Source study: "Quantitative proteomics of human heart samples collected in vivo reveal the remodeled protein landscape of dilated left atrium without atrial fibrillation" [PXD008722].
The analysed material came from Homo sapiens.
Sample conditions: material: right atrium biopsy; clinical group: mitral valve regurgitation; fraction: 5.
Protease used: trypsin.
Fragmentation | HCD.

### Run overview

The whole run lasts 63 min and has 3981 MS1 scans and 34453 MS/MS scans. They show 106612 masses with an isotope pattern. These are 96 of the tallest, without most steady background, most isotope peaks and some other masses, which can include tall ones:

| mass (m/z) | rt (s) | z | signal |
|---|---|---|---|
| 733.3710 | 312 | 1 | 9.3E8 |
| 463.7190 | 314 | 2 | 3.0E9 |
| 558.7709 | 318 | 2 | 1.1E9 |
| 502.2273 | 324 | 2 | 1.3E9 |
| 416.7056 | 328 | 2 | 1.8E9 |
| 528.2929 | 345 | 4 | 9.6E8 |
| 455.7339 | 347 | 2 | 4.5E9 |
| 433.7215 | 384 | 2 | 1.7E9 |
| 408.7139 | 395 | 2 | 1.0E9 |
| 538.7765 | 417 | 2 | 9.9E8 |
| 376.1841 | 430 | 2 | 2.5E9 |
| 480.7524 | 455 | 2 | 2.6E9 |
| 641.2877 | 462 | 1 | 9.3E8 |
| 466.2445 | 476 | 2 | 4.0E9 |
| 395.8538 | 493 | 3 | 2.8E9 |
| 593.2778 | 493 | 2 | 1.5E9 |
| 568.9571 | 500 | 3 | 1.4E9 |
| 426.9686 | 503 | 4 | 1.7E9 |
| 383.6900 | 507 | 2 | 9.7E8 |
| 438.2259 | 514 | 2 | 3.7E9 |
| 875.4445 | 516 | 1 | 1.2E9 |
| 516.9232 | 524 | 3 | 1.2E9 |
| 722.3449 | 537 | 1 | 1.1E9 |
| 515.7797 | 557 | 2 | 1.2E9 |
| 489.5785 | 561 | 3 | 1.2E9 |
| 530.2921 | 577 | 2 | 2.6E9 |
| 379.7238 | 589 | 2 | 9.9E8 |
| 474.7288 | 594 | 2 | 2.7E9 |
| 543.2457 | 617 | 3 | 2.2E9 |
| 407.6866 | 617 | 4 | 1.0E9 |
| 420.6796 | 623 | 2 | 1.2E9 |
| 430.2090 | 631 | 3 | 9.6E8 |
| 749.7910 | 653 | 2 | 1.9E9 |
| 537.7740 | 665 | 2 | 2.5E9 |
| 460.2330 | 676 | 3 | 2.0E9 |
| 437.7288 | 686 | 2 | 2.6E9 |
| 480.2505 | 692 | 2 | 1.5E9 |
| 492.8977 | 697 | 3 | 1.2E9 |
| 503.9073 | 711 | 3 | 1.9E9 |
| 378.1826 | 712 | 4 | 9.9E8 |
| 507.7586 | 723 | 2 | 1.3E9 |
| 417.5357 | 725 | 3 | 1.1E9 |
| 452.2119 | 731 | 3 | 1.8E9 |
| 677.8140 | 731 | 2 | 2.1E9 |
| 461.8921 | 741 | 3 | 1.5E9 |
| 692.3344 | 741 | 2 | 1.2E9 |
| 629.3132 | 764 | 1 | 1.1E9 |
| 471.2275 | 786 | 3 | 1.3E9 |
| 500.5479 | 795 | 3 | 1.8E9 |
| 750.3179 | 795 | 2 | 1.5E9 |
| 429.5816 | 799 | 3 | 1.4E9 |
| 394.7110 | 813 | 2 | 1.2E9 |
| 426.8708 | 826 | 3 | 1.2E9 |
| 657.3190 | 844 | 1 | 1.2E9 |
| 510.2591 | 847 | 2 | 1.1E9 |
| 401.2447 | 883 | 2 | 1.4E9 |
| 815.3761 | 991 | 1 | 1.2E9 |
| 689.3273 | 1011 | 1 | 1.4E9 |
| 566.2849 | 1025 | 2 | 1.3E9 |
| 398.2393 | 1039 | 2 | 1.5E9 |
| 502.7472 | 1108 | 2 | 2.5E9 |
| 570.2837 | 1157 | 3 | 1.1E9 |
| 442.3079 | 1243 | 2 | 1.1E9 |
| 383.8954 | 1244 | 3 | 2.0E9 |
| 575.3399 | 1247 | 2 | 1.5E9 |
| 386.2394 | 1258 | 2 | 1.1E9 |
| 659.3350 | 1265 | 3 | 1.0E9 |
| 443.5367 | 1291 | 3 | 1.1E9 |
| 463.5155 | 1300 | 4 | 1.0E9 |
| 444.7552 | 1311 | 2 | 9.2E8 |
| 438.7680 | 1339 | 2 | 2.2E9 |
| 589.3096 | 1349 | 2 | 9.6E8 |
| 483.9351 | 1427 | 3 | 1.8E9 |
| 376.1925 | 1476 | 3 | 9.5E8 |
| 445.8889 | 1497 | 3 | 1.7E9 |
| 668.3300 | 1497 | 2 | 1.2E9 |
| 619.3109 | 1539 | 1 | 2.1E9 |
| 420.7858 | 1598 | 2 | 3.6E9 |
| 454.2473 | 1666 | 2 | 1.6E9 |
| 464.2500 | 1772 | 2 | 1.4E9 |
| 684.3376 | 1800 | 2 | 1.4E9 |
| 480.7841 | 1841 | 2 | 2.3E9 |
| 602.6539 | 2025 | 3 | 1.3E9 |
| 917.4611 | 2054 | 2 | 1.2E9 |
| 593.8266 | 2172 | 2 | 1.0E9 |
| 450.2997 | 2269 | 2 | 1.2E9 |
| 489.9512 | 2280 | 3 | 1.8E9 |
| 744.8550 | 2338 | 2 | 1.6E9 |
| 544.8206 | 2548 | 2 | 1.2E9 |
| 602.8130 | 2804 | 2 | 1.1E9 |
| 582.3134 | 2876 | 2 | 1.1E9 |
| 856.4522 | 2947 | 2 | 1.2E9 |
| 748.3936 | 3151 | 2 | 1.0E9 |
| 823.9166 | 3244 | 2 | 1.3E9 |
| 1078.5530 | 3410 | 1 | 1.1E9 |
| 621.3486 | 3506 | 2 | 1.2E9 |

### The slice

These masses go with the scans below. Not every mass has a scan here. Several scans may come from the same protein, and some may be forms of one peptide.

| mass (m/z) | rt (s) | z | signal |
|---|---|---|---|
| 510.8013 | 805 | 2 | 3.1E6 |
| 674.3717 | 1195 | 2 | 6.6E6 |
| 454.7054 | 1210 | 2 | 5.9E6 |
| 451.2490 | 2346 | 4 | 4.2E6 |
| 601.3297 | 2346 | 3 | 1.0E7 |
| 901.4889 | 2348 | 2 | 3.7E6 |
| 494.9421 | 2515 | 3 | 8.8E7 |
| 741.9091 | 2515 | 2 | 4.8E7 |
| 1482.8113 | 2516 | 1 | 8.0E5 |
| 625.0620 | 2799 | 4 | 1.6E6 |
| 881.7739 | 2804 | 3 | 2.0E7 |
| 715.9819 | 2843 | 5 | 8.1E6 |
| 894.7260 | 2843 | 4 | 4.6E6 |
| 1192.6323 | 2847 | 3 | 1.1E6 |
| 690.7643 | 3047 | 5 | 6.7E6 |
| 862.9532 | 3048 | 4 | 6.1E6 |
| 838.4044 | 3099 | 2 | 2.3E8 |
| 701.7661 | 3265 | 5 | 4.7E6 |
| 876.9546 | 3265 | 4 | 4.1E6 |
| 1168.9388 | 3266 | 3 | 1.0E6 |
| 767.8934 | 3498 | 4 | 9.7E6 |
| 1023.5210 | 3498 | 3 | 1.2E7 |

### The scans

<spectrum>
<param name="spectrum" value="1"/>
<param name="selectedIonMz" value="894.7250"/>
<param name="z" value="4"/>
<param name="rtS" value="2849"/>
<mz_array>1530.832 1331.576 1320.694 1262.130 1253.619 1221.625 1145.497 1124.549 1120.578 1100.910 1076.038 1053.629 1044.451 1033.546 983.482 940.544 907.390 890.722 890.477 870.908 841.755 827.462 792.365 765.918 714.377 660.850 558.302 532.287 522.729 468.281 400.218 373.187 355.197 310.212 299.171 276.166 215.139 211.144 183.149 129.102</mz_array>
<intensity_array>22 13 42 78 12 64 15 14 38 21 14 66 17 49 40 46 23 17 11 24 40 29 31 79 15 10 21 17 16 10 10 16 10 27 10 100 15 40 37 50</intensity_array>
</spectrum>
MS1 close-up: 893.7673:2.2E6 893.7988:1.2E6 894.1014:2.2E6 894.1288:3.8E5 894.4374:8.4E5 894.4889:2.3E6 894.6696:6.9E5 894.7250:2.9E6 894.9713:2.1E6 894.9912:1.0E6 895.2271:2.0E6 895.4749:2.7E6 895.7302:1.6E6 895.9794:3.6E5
Matches:
1. KVGDTVNLLIPFQGKPKPQAIWTHDGC[Carbamidomethyl]ALDTR	90%
From: Myosin-binding protein H-like (MYBPHL, A2RUH7)
Ions assigned: 276.17 (y2) | 792.37 (y7) | 907.39 (y8) | 1044.45 (y9) | 522.73 (y9(2+)) | 1145.50 (y10) | 1331.58 (y11) | 870.91 (y15(2+)) | 983.48 (y17(2+)) | 1076.04 (y19(2+)) | 1262.13 (y22(2+)) | 841.76 (y22(3+)) | 400.22 (b4) | 714.38 (b7) | 827.46 (b8) | 940.54 (b9) | 1053.63 (b10) | 1100.91 (b30(3+)) | 1253.62 (y22-NH3(2+)) | 211.14 (b2-NH3) | 373.19 (int. PFQ) | 558.30 (int. PFQGK)
Apparently also in the isolation window: SGIPIVTSPYQIHFTK, charge 2, m/z 894.49; its peaks: 355.20 (b4) | 468.28 (b5) | 532.29 (y4) | 1033.55 (y8) | 1120.58 (y9) | 1221.63 (y10) | 1320.69 (y11) | 1530.83 (y13)

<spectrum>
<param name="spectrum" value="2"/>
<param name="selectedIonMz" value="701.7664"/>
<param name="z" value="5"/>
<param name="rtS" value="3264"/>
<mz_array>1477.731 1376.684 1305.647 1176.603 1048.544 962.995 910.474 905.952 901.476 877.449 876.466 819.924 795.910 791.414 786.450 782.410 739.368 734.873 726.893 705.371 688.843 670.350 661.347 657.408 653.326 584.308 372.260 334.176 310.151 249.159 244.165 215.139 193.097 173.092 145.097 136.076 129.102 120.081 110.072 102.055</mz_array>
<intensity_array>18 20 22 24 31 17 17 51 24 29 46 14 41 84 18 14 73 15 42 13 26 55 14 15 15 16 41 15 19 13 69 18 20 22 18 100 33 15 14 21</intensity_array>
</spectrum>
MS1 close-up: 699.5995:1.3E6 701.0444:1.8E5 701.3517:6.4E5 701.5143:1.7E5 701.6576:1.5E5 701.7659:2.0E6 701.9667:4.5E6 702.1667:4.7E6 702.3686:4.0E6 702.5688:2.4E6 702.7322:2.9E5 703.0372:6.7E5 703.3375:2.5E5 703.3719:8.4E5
Matches:
1. TAHKNGSTLKETAIELGYLTAEQFDEWVKPK	99%
From: Fumarate hydratase, mitochondrial (FH, P07954)
Ions assigned: 244.17 (y2) | 372.26 (y3) | 657.41 (y5) | 786.45 (y6) | 901.48 (y7) | 1048.54 (y8) | 1176.60 (y9) | 1305.65 (y10) | 653.33 (y10(2+)) | 1376.68 (y11) | 688.84 (y11(2+)) | 1477.73 (y12) | 739.37 (y12(2+)) | 795.91 (y13(2+)) | 877.45 (y14(2+)) | 905.95 (y15(2+)) | 173.09 (b2) | 310.15 (b3) | 910.47 (b9) | 584.31 (b11(2+)) | 670.35 (b13(2+)) | 726.89 (b14(2+)) | 791.41 (b15(2+)) | 876.47 (b17(2+)) | 129.10 (y1-H2O) | 661.35 (b13-H2O(2+)) | 782.41 (b15-H2O(2+)) | 145.10 (a2) | 215.14 (int. TL) | 334.18 (int. LGY) | 102.06 (imm E) | 110.07 (imm H) | 120.08 (imm F) | 136.08 (imm Y)

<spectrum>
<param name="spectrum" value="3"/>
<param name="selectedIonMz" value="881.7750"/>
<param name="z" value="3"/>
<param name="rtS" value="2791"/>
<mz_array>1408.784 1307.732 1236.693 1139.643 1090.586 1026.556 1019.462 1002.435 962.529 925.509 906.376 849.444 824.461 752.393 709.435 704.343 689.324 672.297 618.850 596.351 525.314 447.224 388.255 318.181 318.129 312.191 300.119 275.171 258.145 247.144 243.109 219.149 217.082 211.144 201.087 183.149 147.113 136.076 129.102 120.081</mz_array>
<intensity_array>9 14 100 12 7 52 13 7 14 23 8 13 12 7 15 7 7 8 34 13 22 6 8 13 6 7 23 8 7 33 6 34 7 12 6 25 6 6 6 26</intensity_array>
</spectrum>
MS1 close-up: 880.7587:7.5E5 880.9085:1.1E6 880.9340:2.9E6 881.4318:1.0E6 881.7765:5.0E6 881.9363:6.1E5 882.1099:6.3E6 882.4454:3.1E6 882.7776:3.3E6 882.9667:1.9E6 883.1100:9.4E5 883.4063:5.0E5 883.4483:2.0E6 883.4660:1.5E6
Matches:
1. VFAENQC[Carbamidomethyl]GLSETAPITTDLAHIQK	99%
From: Myosin-binding protein H-like (MYBPHL, A2RUH7)
Ions assigned: 147.11 (y1) | 275.17 (y2) | 388.26 (y3) | 525.31 (y4) | 596.35 (y5) | 709.44 (y6) | 824.46 (y7) | 925.51 (y8) | 1026.56 (y9) | 1139.64 (y10) | 1236.69 (y11) | 618.85 (y11(2+)) | 1307.73 (y12) | 1408.78 (y13) | 247.14 (b2) | 318.18 (b3) | 447.22 (b4) | 689.32 (b6) | 906.38 (b8) | 1019.46 (b9) | 129.10 (y1-H2O) | 258.15 (y2-NH3) | 672.30 (b6-NH3) | 1002.44 (b9-NH3) | 219.15 (a2) | 183.15 (int. PI-CO) | 201.09 (int. AE) | 211.14 (int. PI) | 217.08 (int. SE) | 243.11 (int. NQ) | 300.12 (int. SET-H2O) | 312.19 (int. PIT) | 318.13 (int. SET) | 120.08 (imm F)

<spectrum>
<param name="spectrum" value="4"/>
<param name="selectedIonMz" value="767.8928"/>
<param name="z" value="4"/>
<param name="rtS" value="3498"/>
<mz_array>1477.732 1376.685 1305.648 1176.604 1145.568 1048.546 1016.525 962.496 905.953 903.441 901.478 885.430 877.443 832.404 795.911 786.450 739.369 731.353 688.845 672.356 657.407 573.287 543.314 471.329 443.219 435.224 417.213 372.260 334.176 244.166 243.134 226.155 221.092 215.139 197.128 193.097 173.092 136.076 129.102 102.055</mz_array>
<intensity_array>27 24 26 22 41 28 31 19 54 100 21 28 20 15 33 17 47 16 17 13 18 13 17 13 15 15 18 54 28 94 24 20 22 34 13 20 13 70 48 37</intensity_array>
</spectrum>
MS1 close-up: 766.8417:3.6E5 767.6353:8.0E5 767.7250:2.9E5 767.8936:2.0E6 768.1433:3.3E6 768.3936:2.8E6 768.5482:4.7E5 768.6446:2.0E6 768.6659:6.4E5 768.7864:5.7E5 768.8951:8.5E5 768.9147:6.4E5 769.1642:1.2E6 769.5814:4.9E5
Compared with scan 2, the neutral mass is about 436.25 Da lighter. Shared peaks include that scan's y10, y11, y11(2+), y12, y12(2+), y13(2+), y14(2+) and y15(2+). Shifted by that mass, divided by the ion's charge: scan 2's b15(2+) to 573.29 (b11(2+) here).
Matches:
1. N[Deamidated]GSTLKETAIELGYLTAEQFDEWVKPK	90%
From: Fumarate hydratase, mitochondrial (FH, P07954)
Ions assigned: 244.17 (y2) | 372.26 (y3) | 471.33 (y4) | 657.41 (y5) | 786.45 (y6) | 901.48 (y7) | 1048.55 (y8) | 1176.60 (y9) | 1305.65 (y10) | 1376.69 (y11) | 688.85 (y11(2+)) | 1477.73 (y12) | 739.37 (y12(2+)) | 795.91 (y13(2+)) | 877.44 (y14(2+)) | 905.95 (y15(2+)) | 962.50 (y16(2+)) | 731.35 (b7) | 832.40 (b8) | 903.44 (b9) | 1016.53 (b10) | 1145.57 (b11) | 573.29 (b11(2+)) | 129.10 (y1-H2O) | 226.16 (y2-H2O) | 885.43 (b9-H2O) | 443.22 (b9-H2O(2+)) | 173.09 (int. TA) | 193.10 (int. GY-CO) | 197.13 (int. TL-H2O) | 215.14 (int. TL) | 221.09 (int. GY) | 243.13 (int. IE) | 334.18 (int. LGY) | 435.22 (int. GYLT) | 102.06 (imm E) | 136.08 (imm Y)

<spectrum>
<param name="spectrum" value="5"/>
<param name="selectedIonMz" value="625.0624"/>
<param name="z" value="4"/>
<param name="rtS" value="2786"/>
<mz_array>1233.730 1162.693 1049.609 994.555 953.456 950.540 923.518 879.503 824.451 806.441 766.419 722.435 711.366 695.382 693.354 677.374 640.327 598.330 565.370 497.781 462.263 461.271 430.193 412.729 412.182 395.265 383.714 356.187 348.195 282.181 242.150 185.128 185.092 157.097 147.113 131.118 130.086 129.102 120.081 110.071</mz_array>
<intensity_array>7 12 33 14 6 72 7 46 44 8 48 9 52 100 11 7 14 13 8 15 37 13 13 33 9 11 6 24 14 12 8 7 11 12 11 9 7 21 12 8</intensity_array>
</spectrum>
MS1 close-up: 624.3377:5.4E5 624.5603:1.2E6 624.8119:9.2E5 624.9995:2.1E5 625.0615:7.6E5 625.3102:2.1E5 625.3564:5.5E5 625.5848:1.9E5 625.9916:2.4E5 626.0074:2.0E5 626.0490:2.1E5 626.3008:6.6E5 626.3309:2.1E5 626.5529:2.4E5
Matches: unknown

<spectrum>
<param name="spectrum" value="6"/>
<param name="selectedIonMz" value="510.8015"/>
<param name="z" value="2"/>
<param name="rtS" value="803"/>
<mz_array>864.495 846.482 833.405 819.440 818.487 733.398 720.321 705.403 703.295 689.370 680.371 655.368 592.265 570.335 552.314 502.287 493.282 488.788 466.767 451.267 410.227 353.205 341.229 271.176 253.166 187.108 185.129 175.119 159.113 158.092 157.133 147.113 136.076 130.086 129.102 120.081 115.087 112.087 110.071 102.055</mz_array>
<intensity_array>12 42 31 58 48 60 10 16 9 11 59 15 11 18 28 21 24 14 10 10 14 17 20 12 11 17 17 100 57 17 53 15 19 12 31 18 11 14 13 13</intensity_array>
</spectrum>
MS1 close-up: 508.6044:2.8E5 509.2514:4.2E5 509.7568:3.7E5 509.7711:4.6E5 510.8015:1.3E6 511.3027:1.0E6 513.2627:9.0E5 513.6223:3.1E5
Matches:
1. ALRQTYIR	99%
From: Myosin-binding protein H-like (MYBPHL, A2RUH7)
Ions assigned: 175.12 (y1) | 451.27 (y3) | 552.31 (y4) | 680.37 (y5) | 185.13 (b2) | 341.23 (b3) | 570.34 (b5) | 733.40 (b6) | 846.48 (b7) | 158.09 (y1-NH3) | 271.18 (y2-NH3) | 819.44 (y6-NH3) | 410.23 (y6-NH3(2+)) | 466.77 (y7-NH3(2+)) | 157.13 (a2) | 705.40 (a6) | 818.49 (a7) | 502.29 (parent-NH3(2+)) | 112.09 (imm R-NH3) | 136.08 (imm Y)

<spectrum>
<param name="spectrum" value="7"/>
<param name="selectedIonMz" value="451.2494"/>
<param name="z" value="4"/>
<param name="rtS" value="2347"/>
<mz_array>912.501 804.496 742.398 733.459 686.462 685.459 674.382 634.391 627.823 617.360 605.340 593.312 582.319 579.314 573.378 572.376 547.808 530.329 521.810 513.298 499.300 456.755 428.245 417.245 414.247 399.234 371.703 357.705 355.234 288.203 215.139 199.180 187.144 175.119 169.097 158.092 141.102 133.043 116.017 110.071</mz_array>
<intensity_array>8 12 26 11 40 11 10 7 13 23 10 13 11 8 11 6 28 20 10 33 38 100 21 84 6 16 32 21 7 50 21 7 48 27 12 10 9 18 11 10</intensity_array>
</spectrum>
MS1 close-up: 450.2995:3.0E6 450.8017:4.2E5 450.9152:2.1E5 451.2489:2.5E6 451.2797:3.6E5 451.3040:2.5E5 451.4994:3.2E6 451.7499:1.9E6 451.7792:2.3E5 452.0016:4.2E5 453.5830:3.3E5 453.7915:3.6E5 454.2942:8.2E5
Matches:
1. YRALTHLGIC[Carbamidomethyl]SLEIR	99%
From: Myosin-binding protein H-like (MYBPHL, A2RUH7)
Ions assigned: 175.12 (y1) | 288.20 (y2) | 417.25 (y3) | 530.33 (y4) | 617.36 (y5) | 605.34 (b5) | 742.40 (b6) | 371.70 (b6(2+)) | 428.25 (b7(2+)) | 912.50 (b8) | 456.76 (b8(2+)) | 513.30 (b9(2+)) | 593.31 (b10(2+)) | 158.09 (y1-NH3) | 399.23 (y3-H2O) | 627.82 (b11-H2O(2+)) | 187.14 (int. LT-CO) | 215.14 (int. LT) | 110.07 (imm H) | 133.04 (imm C(cam))

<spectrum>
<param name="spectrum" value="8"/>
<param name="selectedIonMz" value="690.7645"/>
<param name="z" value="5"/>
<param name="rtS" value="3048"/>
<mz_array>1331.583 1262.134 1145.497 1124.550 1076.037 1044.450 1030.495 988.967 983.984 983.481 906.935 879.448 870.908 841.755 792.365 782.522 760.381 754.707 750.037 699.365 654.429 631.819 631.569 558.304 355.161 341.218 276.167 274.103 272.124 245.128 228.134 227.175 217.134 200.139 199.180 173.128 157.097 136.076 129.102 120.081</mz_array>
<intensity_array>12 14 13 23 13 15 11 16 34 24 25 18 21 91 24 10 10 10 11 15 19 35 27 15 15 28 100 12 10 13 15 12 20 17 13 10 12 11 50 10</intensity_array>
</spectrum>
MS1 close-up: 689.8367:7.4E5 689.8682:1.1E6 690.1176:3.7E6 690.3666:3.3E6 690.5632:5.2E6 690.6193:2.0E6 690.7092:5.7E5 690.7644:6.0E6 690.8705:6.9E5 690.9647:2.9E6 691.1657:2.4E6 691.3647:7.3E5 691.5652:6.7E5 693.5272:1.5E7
Matches:
1. VGDTVNLLIPFQGKPKPQAIWTHDGC[Carbamidomethyl]ALDTR selected as M+2	90%
From: Myosin-binding protein H-like (MYBPHL, A2RUH7)
Ions assigned: 276.17 (y2) | 792.37 (y7) | 1044.45 (y9) | 1145.50 (y10) | 1331.58 (y11) | 870.91 (y15(2+)) | 983.48 (y17(2+)) | 1076.04 (y19(2+)) | 760.38 (y20(3+)) | 1262.13 (y22(2+)) | 841.76 (y22(3+)) | 879.45 (y23(3+)) | 157.10 (b2) | 272.12 (b3) | 699.37 (b7) | 355.16 (b4-H2O) | 129.10 (a2) | 199.18 (int. LL-CO) | 200.14 (int. NL-CO) | 217.13 (int. PF-CO) | 227.18 (int. LL) | 228.13 (int. NL) | 245.13 (int. PF) | 274.10 (int. GDT) | 341.22 (int. NLL) | 558.30 (int. PFQGK) | 120.08 (imm F) | 983.98 (y17(2+) iso1)

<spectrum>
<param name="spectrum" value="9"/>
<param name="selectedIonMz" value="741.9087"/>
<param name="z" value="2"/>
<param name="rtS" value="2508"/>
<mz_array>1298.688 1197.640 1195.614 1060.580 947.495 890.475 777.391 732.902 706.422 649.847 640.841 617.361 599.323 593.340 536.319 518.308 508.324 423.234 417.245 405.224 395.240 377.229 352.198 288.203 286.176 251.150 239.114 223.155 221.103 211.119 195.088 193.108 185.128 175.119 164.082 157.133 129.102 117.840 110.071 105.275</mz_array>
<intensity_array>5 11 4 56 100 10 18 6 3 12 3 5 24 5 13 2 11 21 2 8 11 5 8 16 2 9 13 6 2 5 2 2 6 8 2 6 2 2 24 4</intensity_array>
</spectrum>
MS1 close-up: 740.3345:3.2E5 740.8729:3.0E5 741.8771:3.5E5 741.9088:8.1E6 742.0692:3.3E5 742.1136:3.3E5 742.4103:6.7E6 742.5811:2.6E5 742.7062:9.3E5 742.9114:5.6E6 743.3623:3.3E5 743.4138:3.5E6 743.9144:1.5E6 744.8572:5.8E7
Against scan 7, the neutral mass is about 319.17 Da lighter. The peaks in common include that scan's y1, y2, y3 and y5. Moved by the same mass: scan 7's b5 to 286.18 (b3 here), b6 to 423.23 (b4 here), b8 to 593.34 (b6 here).
Matches:
1. ALTHLGIC[Carbamidomethyl]SLEIR	99%
From: Myosin-binding protein H-like (MYBPHL, A2RUH7)
Ions assigned: 175.12 (y1) | 288.20 (y2) | 417.25 (y3) | 617.36 (y5) | 777.39 (y6) | 890.48 (y7) | 947.50 (y8) | 1060.58 (y9) | 1197.64 (y10) | 599.32 (y10(2+)) | 1298.69 (y11) | 649.85 (y11(2+)) | 185.13 (b2) | 286.18 (b3) | 423.23 (b4) | 536.32 (b5) | 593.34 (b6) | 706.42 (b7) | 1195.61 (b11) | 640.84 (y11-H2O(2+)) | 405.22 (b4-H2O) | 518.31 (b5-H2O) | 157.13 (a2) | 395.24 (a4) | 508.32 (a5) | 732.90 (parent-H2O(2+)) | 211.12 (int. TH-CO) | 221.10 (int. TH-H2O) | 223.16 (int. HL-CO) | 239.11 (int. TH) | 251.15 (int. HL) | 352.20 (int. LTH) | 110.07 (imm H)

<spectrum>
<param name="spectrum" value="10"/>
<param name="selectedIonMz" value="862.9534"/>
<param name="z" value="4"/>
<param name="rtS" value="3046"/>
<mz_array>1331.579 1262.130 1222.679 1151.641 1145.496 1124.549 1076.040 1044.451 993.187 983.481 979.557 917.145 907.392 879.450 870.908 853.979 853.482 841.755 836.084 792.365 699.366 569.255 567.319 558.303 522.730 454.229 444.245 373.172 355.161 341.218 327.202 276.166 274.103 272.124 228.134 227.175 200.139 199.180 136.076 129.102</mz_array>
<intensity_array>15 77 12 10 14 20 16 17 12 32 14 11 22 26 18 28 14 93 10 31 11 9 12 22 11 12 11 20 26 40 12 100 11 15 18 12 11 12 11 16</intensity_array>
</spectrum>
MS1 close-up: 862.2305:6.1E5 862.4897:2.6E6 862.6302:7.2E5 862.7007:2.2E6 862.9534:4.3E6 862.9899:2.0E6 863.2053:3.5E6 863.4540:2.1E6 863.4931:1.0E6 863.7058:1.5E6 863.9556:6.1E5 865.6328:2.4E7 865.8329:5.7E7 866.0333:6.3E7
Matches:
1. VGDTVNLLIPFQGKPKPQAIWTHDGC[Carbamidomethyl]ALDTR selected as M+1	90%
From: Myosin-binding protein H-like (MYBPHL, A2RUH7)
Ions assigned: 276.17 (y2) | 792.37 (y7) | 907.39 (y8) | 1044.45 (y9) | 522.73 (y9(2+)) | 1145.50 (y10) | 1331.58 (y11) | 870.91 (y15(2+)) | 983.48 (y17(2+)) | 1076.04 (y19(2+)) | 1262.13 (y22(2+)) | 841.76 (y22(3+)) | 879.45 (y23(3+)) | 917.15 (y24(3+)) | 272.12 (b3) | 373.17 (b4) | 699.37 (b7) | 355.16 (b4-H2O) | 454.23 (b5-H2O) | 569.26 (b6-NH3) | 1151.64 (b11-H2O) | 129.10 (a2) | 199.18 (int. LL-CO) | 200.14 (int. NL-CO) | 227.18 (int. LL) | 228.13 (int. NL) | 274.10 (int. GDT) | 327.20 (int. VNL) | 341.22 (int. NLL) | 558.30 (int. PFQGK)

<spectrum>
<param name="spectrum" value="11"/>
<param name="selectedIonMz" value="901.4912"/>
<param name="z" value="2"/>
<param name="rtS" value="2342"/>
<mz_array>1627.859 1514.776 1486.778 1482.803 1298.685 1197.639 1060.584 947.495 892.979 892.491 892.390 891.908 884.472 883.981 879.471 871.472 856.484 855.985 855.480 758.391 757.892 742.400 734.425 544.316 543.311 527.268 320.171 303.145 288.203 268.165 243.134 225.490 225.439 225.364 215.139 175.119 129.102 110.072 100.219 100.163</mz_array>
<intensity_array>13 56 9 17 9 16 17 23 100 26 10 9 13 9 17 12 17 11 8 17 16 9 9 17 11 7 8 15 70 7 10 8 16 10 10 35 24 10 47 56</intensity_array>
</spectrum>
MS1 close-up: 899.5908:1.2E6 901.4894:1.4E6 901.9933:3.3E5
The same neutral mass as scan 7, at another charge and at about the same time. Shared peaks include that scan's b6, y1 and y2.
Matches:
1. YRALTHLGIC[Carbamidomethyl]SLEIR	99%
From: Myosin-binding protein H-like (MYBPHL, A2RUH7)
Ions assigned: 175.12 (y1) | 288.20 (y2) | 947.50 (y8) | 1060.58 (y9) | 1197.64 (y10) | 1298.69 (y11) | 1482.80 (y13) | 320.17 (b2) | 742.40 (b6) | 855.48 (b7) | 1514.78 (b13) | 757.89 (b13(2+)) | 1627.86 (b14) | 303.15 (b2-NH3) | 1486.78 (a13) | 892.49 (parent-H2O(2+)) | 892.98 (parent-NH3(2+)) | 215.14 (int. LT) | 243.13 (int. LE) | 110.07 (imm H) | 758.39 (b13(2+) iso1)

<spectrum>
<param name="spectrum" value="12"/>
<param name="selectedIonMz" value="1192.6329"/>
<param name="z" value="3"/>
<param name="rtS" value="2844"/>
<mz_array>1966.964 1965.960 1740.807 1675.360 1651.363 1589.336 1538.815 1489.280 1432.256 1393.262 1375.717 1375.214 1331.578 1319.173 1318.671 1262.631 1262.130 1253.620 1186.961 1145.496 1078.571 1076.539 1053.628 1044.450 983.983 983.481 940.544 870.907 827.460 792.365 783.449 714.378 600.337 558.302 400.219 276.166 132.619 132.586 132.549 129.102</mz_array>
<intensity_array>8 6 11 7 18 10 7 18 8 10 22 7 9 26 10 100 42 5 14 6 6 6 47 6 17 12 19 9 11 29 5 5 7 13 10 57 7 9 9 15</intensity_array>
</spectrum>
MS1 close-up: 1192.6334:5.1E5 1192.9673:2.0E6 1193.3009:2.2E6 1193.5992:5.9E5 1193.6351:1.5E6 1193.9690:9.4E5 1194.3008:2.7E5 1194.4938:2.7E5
Same neutral mass as scan 1, at another charge and at about the same time. Shared peaks include scan 1's y2, y7, y9, y10, y11, y15(2+), y17(2+) and y22(2+).
Matches:
1. KVGDTVNLLIPFQGKPKPQAIWTHDGC[Carbamidomethyl]ALDTR	90%
From: Myosin-binding protein H-like (MYBPHL, A2RUH7)
Ions assigned: 276.17 (y2) | 792.37 (y7) | 1044.45 (y9) | 1145.50 (y10) | 1331.58 (y11) | 1740.81 (y15) | 870.91 (y15(2+)) | 1965.96 (y17) | 983.48 (y17(2+)) | 1262.13 (y22(2+)) | 1318.67 (y23(2+)) | 1375.21 (y24(2+)) | 400.22 (b4) | 600.34 (b6) | 714.38 (b7) | 827.46 (b8) | 940.54 (b9) | 1053.63 (b10) | 1253.62 (y22-NH3(2+)) | 1186.96 (parent-NH3(3+)) | 558.30 (int. PFQGK) | 983.98 (y17(2+) iso1) | 1262.63 (y22(2+) iso1) | 1319.17 (y23(2+) iso1) | 1966.96 (y17 iso1)

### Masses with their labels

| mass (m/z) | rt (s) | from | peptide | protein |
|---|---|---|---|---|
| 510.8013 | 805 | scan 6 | ALRQTYIR | MYBPHL |
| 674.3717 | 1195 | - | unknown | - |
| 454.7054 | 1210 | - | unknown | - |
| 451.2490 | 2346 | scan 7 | YRALTHLGIC[Carbamidomethyl]SLEIR | MYBPHL |
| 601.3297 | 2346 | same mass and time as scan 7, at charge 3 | YRALTHLGIC[Carbamidomethyl]SLEIR | MYBPHL |
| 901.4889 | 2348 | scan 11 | YRALTHLGIC[Carbamidomethyl]SLEIR | MYBPHL |
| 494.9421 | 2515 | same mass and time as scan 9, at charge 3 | ALTHLGIC[Carbamidomethyl]SLEIR | MYBPHL |
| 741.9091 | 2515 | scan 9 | ALTHLGIC[Carbamidomethyl]SLEIR | MYBPHL |
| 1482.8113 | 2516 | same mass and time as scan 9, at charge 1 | ALTHLGIC[Carbamidomethyl]SLEIR | MYBPHL |
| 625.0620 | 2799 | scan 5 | unknown | - |
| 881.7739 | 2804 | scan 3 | VFAENQC[Carbamidomethyl]GLSETAPITTDLAHIQK | MYBPHL |
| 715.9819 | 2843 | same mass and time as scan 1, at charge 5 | KVGDTVNLLIPFQGKPKPQAIWTHDGC[Carbamidomethyl]ALDTR | MYBPHL |
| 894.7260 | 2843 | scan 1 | KVGDTVNLLIPFQGKPKPQAIWTHDGC[Carbamidomethyl]ALDTR | MYBPHL |
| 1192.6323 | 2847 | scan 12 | KVGDTVNLLIPFQGKPKPQAIWTHDGC[Carbamidomethyl]ALDTR | MYBPHL |
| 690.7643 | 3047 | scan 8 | VGDTVNLLIPFQGKPKPQAIWTHDGC[Carbamidomethyl]ALDTR selected as M+2 | MYBPHL |
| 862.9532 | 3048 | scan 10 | VGDTVNLLIPFQGKPKPQAIWTHDGC[Carbamidomethyl]ALDTR selected as M+1 | MYBPHL |
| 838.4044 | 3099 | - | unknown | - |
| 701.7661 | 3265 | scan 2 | TAHKNGSTLKETAIELGYLTAEQFDEWVKPK | FH |
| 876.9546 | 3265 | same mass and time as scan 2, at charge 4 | TAHKNGSTLKETAIELGYLTAEQFDEWVKPK | FH |
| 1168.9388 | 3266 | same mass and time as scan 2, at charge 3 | TAHKNGSTLKETAIELGYLTAEQFDEWVKPK | FH |
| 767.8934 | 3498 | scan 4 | N[Deamidated]GSTLKETAIELGYLTAEQFDEWVKPK | FH |
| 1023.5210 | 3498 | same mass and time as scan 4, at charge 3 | N[Deamidated]GSTLKETAIELGYLTAEQFDEWVKPK | FH |

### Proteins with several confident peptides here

- Scans 1, 3, 6, 7, 8, 9, 10, 11 and 12: 6 peptides of Myosin-binding protein H-like (MYBPHL, A2RUH7). These scans cover residues 58-97, 219-242 and 307-321 of its 354 residues.
- Scans 2 and 4: 2 peptides of Fumarate hydratase, mitochondrial (FH, P07954). These scans cover residues 474-504 of its 510 residues.